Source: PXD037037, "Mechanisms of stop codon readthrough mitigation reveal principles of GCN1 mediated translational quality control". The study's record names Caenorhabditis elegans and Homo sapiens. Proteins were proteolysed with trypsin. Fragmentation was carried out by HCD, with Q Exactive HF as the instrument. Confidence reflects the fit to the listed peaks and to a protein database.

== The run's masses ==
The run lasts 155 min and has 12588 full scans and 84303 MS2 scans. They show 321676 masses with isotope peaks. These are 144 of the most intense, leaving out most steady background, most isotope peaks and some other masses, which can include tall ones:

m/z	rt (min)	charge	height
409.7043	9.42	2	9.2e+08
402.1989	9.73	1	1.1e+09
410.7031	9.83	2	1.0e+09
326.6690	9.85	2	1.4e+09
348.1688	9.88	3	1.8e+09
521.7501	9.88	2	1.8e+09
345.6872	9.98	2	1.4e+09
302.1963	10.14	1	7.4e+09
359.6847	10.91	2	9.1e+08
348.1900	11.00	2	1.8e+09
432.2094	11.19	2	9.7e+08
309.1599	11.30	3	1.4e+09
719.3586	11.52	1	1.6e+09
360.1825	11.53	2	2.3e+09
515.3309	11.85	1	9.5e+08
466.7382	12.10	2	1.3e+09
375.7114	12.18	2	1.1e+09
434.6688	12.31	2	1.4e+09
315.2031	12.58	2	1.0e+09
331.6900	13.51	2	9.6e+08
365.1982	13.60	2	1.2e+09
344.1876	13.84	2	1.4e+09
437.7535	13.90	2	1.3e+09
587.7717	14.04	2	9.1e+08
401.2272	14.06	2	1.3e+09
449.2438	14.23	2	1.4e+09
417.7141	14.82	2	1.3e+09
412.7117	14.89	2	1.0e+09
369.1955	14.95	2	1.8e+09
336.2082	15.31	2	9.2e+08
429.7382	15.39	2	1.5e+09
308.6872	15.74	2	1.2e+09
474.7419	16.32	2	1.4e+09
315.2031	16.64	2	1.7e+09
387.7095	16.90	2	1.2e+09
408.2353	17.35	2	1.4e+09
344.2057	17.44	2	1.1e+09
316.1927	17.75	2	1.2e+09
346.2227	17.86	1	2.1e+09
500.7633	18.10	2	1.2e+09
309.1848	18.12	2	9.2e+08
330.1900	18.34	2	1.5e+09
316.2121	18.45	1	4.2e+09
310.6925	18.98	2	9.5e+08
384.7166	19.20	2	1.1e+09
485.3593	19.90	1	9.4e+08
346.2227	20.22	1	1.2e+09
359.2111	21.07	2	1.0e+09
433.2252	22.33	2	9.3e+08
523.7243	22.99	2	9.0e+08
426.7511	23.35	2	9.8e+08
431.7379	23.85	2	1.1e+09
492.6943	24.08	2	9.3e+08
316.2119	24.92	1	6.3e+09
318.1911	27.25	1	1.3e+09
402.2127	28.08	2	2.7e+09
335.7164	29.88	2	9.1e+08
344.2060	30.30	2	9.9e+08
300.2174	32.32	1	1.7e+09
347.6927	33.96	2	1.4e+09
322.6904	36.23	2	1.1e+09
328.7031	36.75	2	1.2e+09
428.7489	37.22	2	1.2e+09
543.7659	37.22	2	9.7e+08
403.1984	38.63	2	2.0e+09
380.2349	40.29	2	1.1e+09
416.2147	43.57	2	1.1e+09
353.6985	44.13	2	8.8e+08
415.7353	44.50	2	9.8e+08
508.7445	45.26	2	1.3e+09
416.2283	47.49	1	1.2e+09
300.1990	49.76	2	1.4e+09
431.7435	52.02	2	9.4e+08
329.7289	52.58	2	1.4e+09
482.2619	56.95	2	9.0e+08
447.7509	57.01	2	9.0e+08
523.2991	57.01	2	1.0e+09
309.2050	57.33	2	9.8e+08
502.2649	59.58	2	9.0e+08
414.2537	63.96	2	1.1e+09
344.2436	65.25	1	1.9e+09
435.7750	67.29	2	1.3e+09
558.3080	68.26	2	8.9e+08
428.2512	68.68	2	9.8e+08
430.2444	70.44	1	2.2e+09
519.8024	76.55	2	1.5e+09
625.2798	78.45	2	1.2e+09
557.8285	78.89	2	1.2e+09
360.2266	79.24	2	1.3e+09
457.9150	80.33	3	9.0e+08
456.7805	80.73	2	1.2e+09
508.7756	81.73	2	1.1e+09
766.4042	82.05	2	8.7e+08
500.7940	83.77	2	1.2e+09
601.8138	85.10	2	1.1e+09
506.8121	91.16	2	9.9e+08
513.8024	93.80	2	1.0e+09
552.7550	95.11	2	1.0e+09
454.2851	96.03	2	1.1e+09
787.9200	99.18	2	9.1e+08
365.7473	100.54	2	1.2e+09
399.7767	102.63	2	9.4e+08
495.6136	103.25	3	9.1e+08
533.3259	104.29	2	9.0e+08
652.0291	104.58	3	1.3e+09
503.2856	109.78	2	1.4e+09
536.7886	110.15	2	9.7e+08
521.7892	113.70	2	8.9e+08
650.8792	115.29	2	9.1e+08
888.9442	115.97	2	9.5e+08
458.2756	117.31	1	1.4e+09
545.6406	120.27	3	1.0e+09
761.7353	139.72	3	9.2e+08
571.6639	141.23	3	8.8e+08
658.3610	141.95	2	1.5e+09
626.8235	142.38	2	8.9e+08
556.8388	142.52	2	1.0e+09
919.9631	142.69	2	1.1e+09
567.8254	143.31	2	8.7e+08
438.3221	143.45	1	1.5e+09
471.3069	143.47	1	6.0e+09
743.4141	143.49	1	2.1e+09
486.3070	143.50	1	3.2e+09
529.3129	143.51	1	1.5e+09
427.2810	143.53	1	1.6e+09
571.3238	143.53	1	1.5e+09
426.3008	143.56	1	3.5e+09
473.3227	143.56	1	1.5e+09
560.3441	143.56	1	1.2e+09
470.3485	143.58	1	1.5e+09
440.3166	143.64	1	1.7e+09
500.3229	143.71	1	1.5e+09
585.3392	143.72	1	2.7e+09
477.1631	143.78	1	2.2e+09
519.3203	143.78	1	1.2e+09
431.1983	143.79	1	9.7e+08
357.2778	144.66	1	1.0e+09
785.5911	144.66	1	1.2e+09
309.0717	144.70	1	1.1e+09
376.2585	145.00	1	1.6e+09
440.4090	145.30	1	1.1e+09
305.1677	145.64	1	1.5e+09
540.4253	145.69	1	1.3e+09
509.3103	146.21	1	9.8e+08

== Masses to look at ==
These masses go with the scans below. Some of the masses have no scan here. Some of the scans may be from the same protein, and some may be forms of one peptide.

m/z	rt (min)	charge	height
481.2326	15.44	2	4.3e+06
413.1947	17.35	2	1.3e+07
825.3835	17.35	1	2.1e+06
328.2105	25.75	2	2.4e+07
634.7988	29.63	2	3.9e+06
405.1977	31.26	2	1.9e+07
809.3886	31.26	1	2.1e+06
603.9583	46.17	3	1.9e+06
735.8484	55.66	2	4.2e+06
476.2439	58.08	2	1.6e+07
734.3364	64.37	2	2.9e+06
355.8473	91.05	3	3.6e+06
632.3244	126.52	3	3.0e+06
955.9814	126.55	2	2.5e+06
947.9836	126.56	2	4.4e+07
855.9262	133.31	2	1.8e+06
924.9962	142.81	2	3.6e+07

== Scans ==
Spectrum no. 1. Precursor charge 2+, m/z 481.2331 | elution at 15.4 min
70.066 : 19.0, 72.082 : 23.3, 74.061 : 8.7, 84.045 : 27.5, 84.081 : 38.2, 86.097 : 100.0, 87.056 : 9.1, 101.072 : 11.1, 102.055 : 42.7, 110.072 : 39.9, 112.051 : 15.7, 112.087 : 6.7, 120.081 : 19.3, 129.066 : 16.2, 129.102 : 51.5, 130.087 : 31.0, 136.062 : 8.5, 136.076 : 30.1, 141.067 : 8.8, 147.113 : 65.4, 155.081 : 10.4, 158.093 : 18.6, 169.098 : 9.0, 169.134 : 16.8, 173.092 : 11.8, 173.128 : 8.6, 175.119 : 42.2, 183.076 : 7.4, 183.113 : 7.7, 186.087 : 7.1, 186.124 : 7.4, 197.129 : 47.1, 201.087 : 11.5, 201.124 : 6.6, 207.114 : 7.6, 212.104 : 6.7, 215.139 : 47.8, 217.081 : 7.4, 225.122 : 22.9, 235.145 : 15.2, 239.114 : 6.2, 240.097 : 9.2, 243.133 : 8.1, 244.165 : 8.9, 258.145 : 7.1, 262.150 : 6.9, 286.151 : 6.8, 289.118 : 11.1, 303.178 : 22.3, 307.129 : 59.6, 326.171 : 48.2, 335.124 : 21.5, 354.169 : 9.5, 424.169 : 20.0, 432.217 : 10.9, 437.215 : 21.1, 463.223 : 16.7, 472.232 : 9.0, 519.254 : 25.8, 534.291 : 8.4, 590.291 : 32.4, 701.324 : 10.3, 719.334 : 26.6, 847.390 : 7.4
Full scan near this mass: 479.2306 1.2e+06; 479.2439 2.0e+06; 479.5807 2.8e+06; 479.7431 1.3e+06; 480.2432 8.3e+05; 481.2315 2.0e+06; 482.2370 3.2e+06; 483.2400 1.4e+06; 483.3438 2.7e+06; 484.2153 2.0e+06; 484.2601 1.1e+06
Fragment assignments: y1+ +R = 175.12, y2+ +Q = 303.18, y3+ +E = 432.22, y4+ +S = 519.25, y5+ +A = 590.29, y6+ +E = 719.33, b2+ +EL = 243.13, y1-NH3+ = 158.09, y2-NH3+ = 286.15, y6-H2O+ = 701.32, b2-H2O+ = 225.12, b3-H2O+ = 354.17, a1+ = 102.06, a2+ = 215.14, p-H2O++ = 472.23, immonium E-H2O = 84.05, immonium L/I = 86.10, immonium Q = 101.07, immonium R-NH3 = 112.09
Putative peptide: ELEASEQR
Probability correct: 0.99
Source protein: Protein containing ALS2cr12 (ALS2CR12) signature (pals-4, O45256)

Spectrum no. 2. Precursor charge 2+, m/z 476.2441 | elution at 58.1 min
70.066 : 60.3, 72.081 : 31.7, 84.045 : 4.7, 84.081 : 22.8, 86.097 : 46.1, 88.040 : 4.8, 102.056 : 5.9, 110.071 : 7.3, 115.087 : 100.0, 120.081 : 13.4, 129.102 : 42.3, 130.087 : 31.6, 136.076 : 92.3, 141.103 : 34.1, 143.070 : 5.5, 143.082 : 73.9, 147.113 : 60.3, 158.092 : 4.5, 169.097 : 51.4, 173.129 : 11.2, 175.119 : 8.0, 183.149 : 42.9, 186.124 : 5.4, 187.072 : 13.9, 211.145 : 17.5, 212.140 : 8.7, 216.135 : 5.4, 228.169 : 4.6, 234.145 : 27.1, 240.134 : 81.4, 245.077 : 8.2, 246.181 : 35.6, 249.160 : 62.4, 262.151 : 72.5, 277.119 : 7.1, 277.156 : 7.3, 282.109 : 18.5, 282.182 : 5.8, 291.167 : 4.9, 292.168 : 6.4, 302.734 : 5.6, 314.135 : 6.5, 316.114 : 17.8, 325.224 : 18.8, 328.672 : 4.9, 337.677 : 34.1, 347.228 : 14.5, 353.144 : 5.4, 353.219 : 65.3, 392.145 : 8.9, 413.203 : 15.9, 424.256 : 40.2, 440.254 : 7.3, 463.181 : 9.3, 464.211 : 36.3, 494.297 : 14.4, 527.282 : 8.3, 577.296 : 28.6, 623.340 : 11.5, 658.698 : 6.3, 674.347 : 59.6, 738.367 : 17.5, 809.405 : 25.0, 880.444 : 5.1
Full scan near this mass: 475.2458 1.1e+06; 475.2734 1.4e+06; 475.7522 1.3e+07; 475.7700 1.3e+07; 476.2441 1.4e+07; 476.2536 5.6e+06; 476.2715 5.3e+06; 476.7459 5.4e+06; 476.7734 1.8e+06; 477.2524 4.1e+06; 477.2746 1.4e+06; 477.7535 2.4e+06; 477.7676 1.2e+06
Fragment assignments: y1+ +K = 147.11, y2+ +S = 234.15, y3+ +L = 347.23, y4+ +F = 494.30, y5+ +E = 623.34, y6+ +D = 738.37, y7+ +A = 809.41, y8+ +A = 880.44, b2+ +AA = 143.08, y1-H2O+ = 129.10, y1-NH3+ = 130.09, y2-H2O+ = 216.14, a2+ = 115.09, a3+ = 186.12, internal ADE = 316.11, internal DEF = 392.15, internal ADEF = 463.18, immonium E-H2O = 84.05, immonium K-NH3 = 84.08, immonium L/I = 86.10, immonium D = 88.04, immonium E = 102.06, immonium F = 120.08
Putative peptide: AAADEFLSK
Probability correct: 0.99
Source protein: DeHydrogenases, Short chain (CELE_F32A5.8, Q95QH4)

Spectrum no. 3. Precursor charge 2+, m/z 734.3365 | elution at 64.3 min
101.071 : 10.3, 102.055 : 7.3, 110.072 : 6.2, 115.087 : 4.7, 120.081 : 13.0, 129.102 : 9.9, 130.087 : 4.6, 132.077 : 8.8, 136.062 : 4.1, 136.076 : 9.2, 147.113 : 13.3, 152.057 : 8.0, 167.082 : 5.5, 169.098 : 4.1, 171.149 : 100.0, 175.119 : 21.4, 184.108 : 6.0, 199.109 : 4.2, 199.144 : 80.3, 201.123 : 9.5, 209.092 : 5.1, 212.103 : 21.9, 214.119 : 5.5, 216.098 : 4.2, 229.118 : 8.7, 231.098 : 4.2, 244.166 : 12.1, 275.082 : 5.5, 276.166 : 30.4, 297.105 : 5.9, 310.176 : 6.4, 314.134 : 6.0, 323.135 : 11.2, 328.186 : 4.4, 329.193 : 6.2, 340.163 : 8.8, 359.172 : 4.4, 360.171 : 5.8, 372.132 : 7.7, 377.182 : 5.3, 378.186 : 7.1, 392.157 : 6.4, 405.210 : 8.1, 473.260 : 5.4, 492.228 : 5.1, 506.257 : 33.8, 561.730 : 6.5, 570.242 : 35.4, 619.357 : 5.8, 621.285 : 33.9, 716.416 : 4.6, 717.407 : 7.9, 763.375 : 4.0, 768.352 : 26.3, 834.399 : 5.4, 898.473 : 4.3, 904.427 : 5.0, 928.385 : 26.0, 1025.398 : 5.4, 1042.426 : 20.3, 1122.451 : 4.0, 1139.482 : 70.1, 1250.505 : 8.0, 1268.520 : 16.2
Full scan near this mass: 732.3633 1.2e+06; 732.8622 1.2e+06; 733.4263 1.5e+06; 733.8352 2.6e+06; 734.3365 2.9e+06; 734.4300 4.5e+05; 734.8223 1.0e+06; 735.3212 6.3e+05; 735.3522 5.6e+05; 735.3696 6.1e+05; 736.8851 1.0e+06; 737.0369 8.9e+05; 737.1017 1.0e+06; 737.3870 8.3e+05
Fragment assignments: y1+ +R = 175.12, y2+ +T = 276.17, y3+ +E = 405.21, y4+ +T = 506.26, y5+ +D = 621.29, y6+ +F = 768.35, y7+ +C(+57.02) = 928.39, y8+ +N = 1042.43, y9+ +P = 1139.48, y9++ = 570.24, y10+ +E = 1268.52, b2+ +VV = 199.14, b3+ +E = 328.19, y8-NH3+ = 1025.40, y9-NH3+ = 1122.45, y9-NH3++ = 561.73, y10-H2O+ = 1250.51, b3-H2O+ = 310.18, a2+ = 171.15, internal PN-CO = 184.11, internal VE-CO = 201.12, internal PN = 212.10, internal VE = 229.12, internal TE = 231.10, internal NC(+57.02) = 275.08, internal PNC(+57.02) = 372.13, immonium E = 102.06, immonium F = 120.08
Putative peptide: VVEPNC(+57.02)FDTETR with an M+1 precursor
Probability correct: 0.99
Source protein: 2-amino-3-carboxymuconate-6-semialdehyde decarboxylase (acsd-1, Q8T8B9)

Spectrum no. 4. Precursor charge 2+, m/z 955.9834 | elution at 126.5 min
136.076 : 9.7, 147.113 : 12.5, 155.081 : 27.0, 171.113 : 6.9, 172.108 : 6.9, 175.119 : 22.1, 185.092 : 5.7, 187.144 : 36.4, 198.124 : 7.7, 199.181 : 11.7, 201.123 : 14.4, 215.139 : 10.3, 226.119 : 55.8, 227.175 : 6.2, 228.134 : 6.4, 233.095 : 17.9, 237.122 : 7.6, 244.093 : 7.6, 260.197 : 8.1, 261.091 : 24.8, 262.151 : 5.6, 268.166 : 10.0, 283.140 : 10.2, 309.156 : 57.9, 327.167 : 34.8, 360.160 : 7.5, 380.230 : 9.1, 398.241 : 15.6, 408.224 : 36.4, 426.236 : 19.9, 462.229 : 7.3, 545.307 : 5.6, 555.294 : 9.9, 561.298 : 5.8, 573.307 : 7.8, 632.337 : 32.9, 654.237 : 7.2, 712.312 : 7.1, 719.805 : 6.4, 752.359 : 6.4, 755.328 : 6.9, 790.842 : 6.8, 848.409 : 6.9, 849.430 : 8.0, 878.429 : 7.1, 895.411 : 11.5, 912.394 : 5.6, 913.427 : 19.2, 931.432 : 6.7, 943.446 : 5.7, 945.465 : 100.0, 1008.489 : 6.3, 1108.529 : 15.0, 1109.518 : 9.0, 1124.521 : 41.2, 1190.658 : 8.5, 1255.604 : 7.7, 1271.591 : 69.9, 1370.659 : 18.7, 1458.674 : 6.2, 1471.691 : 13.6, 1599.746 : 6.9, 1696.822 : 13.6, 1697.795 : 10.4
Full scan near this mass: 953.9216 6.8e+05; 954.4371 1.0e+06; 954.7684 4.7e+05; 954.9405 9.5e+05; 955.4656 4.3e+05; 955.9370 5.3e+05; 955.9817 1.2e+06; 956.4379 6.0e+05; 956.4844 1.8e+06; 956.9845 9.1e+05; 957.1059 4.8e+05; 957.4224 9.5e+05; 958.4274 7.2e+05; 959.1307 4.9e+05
Fragment assignments: y1+ +R = 175.12, y4+ +SAE = 462.23, y5+ +V = 561.30, y6+ +A = 632.34, y8+ +TD = 848.41, y10+ +YP(+15.99) = 1124.52, y11+ +F = 1271.59, y12+ +V = 1370.66, y13+ +T = 1471.69, y15+ +GA = 1599.75, y16+ +P = 1696.82, b2+ +TI = 215.14, y9-H2O+ = 943.45, a2+ = 187.14, internal PGA = 226.12, internal IPG = 268.17, internal PGAT = 327.17, internal PGATV = 426.24, internal PGATVF = 573.31, immonium Y = 136.08
Putative peptide: TIPGATVFYP(+15.99)TDAVSAER
Probability correct: 0.35
Competing matches: something unlisted (prob. 0.65)
Source protein: transketolase (tkt-1, O17759), if the peptide is right

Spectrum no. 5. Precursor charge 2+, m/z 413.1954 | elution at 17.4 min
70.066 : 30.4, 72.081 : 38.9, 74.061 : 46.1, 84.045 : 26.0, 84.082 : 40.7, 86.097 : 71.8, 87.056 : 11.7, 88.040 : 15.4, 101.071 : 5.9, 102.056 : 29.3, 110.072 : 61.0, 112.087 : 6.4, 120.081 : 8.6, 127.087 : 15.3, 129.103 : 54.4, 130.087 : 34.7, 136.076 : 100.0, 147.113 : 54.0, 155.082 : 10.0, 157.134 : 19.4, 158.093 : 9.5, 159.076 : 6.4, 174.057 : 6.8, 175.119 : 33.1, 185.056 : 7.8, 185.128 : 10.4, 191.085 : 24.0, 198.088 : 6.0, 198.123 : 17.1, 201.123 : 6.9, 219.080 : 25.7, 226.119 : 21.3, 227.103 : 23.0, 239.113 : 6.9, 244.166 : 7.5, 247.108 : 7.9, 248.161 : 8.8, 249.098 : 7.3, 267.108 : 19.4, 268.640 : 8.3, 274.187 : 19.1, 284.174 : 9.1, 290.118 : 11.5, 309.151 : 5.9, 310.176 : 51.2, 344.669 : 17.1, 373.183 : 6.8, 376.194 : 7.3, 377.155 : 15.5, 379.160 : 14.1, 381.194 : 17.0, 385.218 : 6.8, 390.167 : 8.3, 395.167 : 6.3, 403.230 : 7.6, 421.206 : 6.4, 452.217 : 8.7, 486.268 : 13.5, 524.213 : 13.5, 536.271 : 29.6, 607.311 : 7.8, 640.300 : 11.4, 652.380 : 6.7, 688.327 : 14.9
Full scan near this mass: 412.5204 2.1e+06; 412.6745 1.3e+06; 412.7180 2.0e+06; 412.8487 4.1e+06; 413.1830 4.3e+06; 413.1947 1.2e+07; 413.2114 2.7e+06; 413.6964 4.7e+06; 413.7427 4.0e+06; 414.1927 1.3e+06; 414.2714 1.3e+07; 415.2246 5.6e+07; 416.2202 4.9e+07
Fragment assignments: y1+ +K = 147.11, y2+ +Y = 310.18, y4+ +PE = 536.27, y4++ = 268.64, y5+ +A = 607.31, b2+ +M(+15.99)A = 219.08, b3+ +A = 290.12, y1-H2O+ = 129.10, y1-NH3+ = 130.09, y3-H2O+ = 421.21, b2-CH4SO+ = 155.08, b3-CH4SO+ = 226.12, b5-CH4SO+ = 452.22, a2+ = 191.09, p-CH4SO++ = 381.19, internal PEY = 390.17, immonium P = 70.07, immonium E-H2O = 84.05, immonium K-NH3 = 84.08, immonium E = 102.06, immonium Y = 136.08
Putative peptide: M(+15.99)AAPEYK
Probability correct: 0.95
Source protein: transketolase (tkt-1, O17759)

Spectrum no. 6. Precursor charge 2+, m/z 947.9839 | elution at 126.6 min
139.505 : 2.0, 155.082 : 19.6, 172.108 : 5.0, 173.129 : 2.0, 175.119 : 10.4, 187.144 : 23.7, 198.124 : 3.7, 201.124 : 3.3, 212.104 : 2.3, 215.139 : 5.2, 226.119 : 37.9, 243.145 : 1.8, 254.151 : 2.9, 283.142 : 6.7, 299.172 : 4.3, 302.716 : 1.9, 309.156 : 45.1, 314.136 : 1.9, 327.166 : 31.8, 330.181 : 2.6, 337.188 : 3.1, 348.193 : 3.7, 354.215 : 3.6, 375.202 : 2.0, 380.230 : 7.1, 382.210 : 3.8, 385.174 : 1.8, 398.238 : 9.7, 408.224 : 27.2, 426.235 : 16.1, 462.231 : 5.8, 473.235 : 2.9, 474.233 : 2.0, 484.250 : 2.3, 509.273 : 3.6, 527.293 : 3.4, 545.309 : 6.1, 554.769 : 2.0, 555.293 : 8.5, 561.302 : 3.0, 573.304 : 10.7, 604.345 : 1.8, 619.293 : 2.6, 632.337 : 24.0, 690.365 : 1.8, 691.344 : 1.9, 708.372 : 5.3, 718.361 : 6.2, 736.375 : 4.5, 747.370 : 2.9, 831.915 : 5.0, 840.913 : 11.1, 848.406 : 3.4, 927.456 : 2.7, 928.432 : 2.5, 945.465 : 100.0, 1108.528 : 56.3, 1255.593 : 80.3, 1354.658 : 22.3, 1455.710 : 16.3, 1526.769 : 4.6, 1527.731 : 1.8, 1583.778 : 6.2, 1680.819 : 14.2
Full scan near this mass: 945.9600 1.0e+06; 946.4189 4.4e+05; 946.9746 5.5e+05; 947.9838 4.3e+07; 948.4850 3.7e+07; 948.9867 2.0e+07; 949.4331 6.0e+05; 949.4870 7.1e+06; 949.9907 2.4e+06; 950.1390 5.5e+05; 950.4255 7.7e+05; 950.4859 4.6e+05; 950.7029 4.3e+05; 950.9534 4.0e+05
Fragment assignments: y1+ +R = 175.12, y3+ +AE = 375.20, y4+ +S = 462.23, y5+ +V = 561.30, y6+ +A = 632.34, y7+ +D = 747.37, y8+ +T = 848.41, y9+ +P = 945.47, y9++ = 473.24, y10+ +Y = 1108.53, y10++ = 554.77, y11+ +F = 1255.59, y12+ +V = 1354.66, y13+ +T = 1455.71, y14+ +A = 1526.77, y15+ +G = 1583.78, y16+ +P = 1680.82, y16++ = 840.91, b2+ +TI = 215.14, y9-H2O+ = 927.46, y9-NH3+ = 928.43, y11-H2O++ = 619.29, y16-H2O++ = 831.92, a2+ = 187.14, internal PG = 155.08, internal TV-CO = 173.13, internal TV = 201.12, internal PGA = 226.12, internal PTD = 314.14, internal PGAT = 327.17, internal TVF-H2O = 330.18, internal TVF = 348.19, internal PTDA = 385.17, internal PGATV = 426.24, internal PGATVF = 573.30
Putative peptide: TIPGATVFYPTDAVSAER
Probability correct: 0.99
Source protein: transketolase (tkt-1, O17759)

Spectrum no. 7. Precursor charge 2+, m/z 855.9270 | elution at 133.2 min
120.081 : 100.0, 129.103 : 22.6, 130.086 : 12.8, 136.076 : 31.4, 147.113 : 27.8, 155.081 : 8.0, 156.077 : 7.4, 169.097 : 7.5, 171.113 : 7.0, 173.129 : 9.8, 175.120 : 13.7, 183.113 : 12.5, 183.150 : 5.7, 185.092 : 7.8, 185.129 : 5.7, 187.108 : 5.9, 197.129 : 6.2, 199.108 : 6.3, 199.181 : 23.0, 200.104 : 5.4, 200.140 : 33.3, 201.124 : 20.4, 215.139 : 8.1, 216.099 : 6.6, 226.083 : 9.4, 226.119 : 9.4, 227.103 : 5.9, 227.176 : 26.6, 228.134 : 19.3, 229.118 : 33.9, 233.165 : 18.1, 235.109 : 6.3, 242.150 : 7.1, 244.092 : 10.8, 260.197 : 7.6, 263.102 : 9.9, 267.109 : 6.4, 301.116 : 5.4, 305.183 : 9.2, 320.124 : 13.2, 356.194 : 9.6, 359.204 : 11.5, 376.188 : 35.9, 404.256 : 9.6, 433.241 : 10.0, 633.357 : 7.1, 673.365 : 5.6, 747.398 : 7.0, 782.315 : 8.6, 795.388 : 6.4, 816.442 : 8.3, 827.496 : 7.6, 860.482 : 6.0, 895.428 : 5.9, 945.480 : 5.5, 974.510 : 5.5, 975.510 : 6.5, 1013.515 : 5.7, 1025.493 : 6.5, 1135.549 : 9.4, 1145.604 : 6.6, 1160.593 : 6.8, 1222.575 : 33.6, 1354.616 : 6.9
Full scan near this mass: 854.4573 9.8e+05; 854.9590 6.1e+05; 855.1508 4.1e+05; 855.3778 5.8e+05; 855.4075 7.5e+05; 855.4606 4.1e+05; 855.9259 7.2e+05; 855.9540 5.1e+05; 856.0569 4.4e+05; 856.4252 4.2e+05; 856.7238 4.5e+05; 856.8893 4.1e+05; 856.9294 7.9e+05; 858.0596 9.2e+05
Fragment assignments: y1+ +K = 147.11, y3+ +SA = 305.18, y4+ +Q = 433.24, y6+ +SL = 633.36, y7+ +N = 747.40, y8+ +L = 860.48, y9+ +D = 975.51, y10+ +C(+57.02) = 1135.55, y11+ +S = 1222.58, b2+ +ID = 229.12, b3+ +F = 376.19, y1-H2O+ = 129.10, y1-NH3+ = 130.09, y2-H2O+ = 200.14, a2+ = 201.12, immonium F = 120.08
Putative peptide: IDFISC(+57.02)DLNSLQSAK
Probability correct: 0.99
Source protein: DeHydrogenases, Short chain (CELE_F32A5.8, Q95QH4)

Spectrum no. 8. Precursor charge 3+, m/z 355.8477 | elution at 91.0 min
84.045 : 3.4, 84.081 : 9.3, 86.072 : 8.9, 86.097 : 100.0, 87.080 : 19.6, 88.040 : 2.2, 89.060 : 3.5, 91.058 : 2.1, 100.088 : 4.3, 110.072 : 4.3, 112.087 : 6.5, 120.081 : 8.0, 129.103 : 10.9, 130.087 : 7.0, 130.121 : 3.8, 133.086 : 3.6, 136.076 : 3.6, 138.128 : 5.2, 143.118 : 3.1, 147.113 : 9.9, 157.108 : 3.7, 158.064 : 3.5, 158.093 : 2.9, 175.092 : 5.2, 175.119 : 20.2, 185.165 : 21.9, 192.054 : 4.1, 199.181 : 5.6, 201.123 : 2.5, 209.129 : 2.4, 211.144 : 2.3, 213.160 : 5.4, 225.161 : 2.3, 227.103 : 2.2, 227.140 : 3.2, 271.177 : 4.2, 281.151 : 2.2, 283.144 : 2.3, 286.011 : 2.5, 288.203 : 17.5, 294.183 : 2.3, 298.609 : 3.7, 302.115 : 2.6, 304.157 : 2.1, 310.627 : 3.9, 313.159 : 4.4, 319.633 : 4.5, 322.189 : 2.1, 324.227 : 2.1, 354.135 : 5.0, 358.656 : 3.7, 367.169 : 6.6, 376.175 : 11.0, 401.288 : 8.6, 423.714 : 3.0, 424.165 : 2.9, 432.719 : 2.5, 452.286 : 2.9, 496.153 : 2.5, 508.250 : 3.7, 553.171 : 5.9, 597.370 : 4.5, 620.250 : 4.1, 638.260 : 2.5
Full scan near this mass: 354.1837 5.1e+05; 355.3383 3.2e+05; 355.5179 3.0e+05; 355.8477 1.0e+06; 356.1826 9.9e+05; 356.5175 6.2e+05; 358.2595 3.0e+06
Fragment assignments: y1+ +K = 147.11, y4++ +DLW = 281.15, b5+ = 620.25, y1-H2O+ = 129.10, y1-NH3+ = 130.09, a1+ = 88.04, immonium E-H2O = 84.05, immonium K-NH3 = 84.08, immonium L/I = 86.10, immonium F = 120.08
Putative peptide: DELFDLWK
Probability correct: 0.45
Competing matches: something unlisted (prob. 0.55)
Source protein: Onchocerca Related Antigen family (ora-1, O45098), if the peptide is right

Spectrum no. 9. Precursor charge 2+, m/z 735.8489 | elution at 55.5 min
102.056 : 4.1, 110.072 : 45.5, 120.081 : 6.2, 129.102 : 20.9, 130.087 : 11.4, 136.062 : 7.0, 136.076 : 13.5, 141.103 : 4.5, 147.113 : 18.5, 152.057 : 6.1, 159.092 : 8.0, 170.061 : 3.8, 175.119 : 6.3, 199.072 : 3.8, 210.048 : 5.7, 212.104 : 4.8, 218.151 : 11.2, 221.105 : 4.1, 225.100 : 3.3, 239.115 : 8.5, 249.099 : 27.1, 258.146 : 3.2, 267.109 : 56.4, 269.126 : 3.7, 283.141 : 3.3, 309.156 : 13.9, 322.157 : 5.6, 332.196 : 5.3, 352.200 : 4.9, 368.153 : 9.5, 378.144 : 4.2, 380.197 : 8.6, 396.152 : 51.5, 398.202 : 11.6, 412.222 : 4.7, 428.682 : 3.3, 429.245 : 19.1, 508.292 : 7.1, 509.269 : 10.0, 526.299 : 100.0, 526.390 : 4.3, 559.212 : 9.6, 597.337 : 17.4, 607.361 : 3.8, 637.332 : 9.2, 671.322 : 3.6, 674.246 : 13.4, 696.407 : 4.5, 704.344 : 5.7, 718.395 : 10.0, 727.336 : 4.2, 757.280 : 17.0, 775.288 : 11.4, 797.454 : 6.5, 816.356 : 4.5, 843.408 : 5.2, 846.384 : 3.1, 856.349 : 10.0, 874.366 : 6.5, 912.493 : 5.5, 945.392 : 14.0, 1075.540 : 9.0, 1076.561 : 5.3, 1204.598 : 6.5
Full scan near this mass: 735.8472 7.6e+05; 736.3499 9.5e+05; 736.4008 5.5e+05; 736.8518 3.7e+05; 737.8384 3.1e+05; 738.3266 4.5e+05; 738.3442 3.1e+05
Fragment assignments: y1+ +K = 147.11, y2+ +A = 218.15, y3+ +N = 332.20, y4+ +P = 429.25, y5+ +P = 526.30, y6+ +A = 597.34, y7+ +V = 696.41, y8+ +T = 797.45, y9+ +D = 912.49, y10+ +Y = 1075.54, y11+ +E = 1204.60, y12++ +H = 671.32, b2+ +(+42.01)-SH = 267.11, b3+ +E = 396.15, b4+ +Y = 559.21, b5+ +D = 674.25, b6+ +T = 775.29, b7+ +V = 874.37, b8+ +A = 945.39, y1-H2O+ = 129.10, y1-NH3+ = 130.09, y4-NH3+ = 412.22, y5-NH3+ = 509.27, b2-H2O+ = 249.10, b3-H2O+ = 378.14, b6-H2O+ = 757.28, b7-H2O+ = 856.35, b7-H2O++ = 428.68, a1+ = 102.06, a2+ = 239.12, a3+ = 368.15, p-NH3++ = 727.34, internal PN = 212.10, internal PNA = 283.14, internal PPN = 309.16, internal APPN = 380.20, immonium H = 110.07, immonium Y = 136.08
Putative peptide: (+42.01)-SHEYDTVAPPNAK
Probability correct: 0.99
Source protein: Ribosomal RNA small subunit methyltransferase nep-1 (emg-1, Q9XX15)

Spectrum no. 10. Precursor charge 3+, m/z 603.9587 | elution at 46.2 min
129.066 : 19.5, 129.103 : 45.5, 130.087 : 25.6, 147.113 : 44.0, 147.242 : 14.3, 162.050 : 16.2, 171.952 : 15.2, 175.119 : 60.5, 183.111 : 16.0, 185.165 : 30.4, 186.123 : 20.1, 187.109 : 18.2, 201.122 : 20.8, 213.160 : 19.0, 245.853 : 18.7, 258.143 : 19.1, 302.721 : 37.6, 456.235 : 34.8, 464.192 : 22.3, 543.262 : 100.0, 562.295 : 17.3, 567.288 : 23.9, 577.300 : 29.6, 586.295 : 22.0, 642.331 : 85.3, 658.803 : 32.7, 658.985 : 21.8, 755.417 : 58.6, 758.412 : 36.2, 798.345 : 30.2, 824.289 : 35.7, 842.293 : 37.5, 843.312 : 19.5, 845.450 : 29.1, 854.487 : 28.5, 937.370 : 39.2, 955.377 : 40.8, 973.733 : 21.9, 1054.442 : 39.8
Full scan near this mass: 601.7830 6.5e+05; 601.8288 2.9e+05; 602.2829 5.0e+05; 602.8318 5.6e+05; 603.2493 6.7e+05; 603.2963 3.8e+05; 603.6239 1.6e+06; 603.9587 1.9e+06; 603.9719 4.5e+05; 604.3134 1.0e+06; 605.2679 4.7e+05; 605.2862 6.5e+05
Fragment assignments: y1+ +R = 175.12, y4+ +SGH = 456.24, y5+ +S = 543.26, y6+ +V = 642.33, y7+ +I = 755.42, y8+ +V = 854.49, b8+ = 842.29, b9+ +I = 955.38, b10+ +V = 1054.44, b8-H2O+ = 824.29, b9-H2O+ = 937.37, internal SI-H2O = 183.11, internal IV-CO = 185.17, internal VS = 187.11, internal SI = 201.12, internal IV = 213.16
Putative peptide: GNSHEDDSIVIVSSGHR with an M+1 precursor
Probability correct: 0.90
Source protein: PIPK domain-containing protein (ppk-1, O01759)

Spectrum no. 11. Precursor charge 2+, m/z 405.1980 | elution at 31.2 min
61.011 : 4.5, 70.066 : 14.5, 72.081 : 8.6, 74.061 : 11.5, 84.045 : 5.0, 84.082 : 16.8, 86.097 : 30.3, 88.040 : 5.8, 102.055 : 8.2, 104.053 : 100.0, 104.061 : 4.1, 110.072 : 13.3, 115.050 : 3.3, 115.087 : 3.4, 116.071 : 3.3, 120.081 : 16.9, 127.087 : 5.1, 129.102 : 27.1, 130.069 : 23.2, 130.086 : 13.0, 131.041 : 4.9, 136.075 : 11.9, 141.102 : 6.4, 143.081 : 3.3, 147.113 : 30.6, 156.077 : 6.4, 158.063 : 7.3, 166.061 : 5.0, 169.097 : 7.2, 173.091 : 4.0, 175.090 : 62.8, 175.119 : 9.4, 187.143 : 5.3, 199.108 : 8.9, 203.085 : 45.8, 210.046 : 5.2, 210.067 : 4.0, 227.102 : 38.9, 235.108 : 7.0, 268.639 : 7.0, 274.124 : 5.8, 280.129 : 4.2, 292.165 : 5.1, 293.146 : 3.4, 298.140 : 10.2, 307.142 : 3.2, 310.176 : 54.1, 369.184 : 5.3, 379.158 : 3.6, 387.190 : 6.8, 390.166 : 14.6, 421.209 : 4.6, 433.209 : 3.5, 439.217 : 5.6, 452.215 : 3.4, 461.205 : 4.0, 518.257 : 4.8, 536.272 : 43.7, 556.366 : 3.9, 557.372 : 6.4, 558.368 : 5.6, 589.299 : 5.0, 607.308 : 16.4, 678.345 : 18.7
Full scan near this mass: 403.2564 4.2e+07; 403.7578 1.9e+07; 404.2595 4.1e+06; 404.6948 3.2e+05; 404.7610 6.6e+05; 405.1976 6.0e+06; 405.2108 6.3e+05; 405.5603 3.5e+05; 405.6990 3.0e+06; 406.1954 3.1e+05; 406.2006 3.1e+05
Compared with scan 5, this peptide measures about 15.99 Da lighter. The peaks in common include scan 5's y1+, y2+, y4+, y4++ and y5+. Shifted by that mass: scan 5's b2+ to 203.09, b3+ to 274.12.
Fragment assignments: y1+ +K = 147.11, y2+ +Y = 310.18, y3+ +E = 439.22, y4+ +P = 536.27, y4++ = 268.64, y5+ +A = 607.31, y6+ +A = 678.35, b2+ +MA = 203.09, b3+ +A = 274.12, y1-H2O+ = 129.10, y1-NH3+ = 130.09, y2-H2O+ = 292.17, y2-NH3+ = 293.15, y3-H2O+ = 421.21, y4-H2O+ = 518.26, y5-H2O+ = 589.30, a2+ = 175.09, internal AA-CO = 115.09, internal AP-CO = 141.10, internal AA = 143.08, internal AP = 169.10, internal PE-CO = 199.11, internal PE = 227.10, internal APE-H2O = 280.13, internal APE = 298.14, internal PEY = 390.17, internal APEY = 461.21, immonium P = 70.07, immonium E-H2O = 84.05, immonium K-NH3 = 84.08, immonium E = 102.06, immonium M = 104.05, immonium Y = 136.08
Putative peptide: MAAPEYK
Probability correct: 0.99
Source protein: transketolase (tkt-1, O17759)

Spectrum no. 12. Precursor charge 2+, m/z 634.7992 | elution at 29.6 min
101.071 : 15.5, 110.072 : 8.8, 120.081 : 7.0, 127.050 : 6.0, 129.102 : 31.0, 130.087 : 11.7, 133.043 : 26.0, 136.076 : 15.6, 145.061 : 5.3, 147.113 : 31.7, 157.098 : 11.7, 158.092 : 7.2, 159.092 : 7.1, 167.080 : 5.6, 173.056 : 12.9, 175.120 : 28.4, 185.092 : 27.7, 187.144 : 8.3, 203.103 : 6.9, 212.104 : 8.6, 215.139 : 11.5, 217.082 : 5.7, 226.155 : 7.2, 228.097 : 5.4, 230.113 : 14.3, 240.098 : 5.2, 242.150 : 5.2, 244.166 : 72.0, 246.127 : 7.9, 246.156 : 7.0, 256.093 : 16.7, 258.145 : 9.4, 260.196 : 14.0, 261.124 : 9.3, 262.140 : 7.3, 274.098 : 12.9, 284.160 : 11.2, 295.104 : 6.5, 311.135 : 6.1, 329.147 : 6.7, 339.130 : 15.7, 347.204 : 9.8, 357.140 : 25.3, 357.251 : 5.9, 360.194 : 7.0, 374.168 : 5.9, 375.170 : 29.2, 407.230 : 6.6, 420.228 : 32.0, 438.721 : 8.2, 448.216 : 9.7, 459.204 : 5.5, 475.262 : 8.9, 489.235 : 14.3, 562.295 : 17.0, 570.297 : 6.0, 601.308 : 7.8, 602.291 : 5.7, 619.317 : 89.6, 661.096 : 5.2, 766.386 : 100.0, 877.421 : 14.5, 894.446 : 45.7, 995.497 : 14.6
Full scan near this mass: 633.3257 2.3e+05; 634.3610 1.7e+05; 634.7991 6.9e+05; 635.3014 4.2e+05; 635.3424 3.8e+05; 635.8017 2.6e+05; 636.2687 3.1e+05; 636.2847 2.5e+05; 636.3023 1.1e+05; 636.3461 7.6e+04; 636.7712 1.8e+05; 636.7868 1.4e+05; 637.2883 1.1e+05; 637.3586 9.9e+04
Fragment assignments: y1+ +R = 175.12, y2+ +A = 246.16, y3+ +T = 347.20, y4+ +Q = 475.26, y5+ +S = 562.30, y6+ +G = 619.32, y7+ +F = 766.39, y8+ +Q = 894.45, y9+ +T = 995.50, b2+ +GD = 173.06, y1-NH3+ = 158.09, y6-H2O+ = 601.31, y6-NH3+ = 602.29, y8-NH3+ = 877.42, y8-H2O++ = 438.72, b3-H2O+ = 256.09, b4-H2O+ = 357.14, a2+ = 145.06, internal TT-H2O = 185.09, internal TT = 203.10, internal TQ-H2O = 212.10, internal DT = 217.08, internal TQ = 230.11, internal GSQT = 374.17, immonium Q = 101.07, immonium F = 120.08
Putative peptide: GDTTQFGSQTAR
Probability correct: 0.99
Source protein: PIPK domain-containing protein (ppk-1, O01759)

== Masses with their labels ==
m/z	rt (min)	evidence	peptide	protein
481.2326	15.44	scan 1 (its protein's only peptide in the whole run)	ELEASEQR	pals-4 (rests on one peptide)
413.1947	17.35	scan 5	M(+15.99)AAPEYK	tkt-1
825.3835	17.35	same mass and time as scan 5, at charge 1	M(+15.99)AAPEYK	tkt-1
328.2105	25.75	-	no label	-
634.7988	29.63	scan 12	GDTTQFGSQTAR	ppk-1
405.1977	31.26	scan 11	MAAPEYK	tkt-1
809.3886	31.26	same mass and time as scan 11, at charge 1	MAAPEYK	tkt-1
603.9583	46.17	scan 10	GNSHEDDSIVIVSSGHR with an M+1 precursor	ppk-1
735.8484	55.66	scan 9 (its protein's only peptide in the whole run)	(+42.01)-SHEYDTVAPPNAK	emg-1 (rests on one peptide)
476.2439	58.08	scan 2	AAADEFLSK	DeHydrogenases, Short chain (Q95QH4)
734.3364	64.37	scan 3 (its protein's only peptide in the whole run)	VVEPNC(+57.02)FDTETR with an M+1 precursor	acsd-1 (rests on one peptide)
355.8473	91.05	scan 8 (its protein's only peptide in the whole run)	DELFDLWK (only a guess)	ora-1, if the peptide is right (rests on one peptide)
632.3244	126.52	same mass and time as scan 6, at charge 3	TIPGATVFYPTDAVSAER	tkt-1
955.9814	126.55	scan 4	TIPGATVFYP(+15.99)TDAVSAER (only a guess)	tkt-1, if the peptide is right
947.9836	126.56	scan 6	TIPGATVFYPTDAVSAER	tkt-1
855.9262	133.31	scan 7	IDFISC(+57.02)DLNSLQSAK	DeHydrogenases, Short chain (Q95QH4)
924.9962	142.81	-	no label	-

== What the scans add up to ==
- Scans 2 and 7: 2 peptides of DeHydrogenases, Short chain (CELE_F32A5.8, Q95QH4). These scans cover residues 89-112 of its 257 residues.
- Scans 5, 6 and 11: 2 peptides of transketolase (tkt-1, O17759). These scans cover residues 302-308 and 437-454 of its 618 residues. Scan 4 may belong here too.
- Scans 10 and 12: 2 peptides of PIPK domain-containing protein (ppk-1, O01759). These scans cover residues 472-488 and 515-526 of its 611 residues.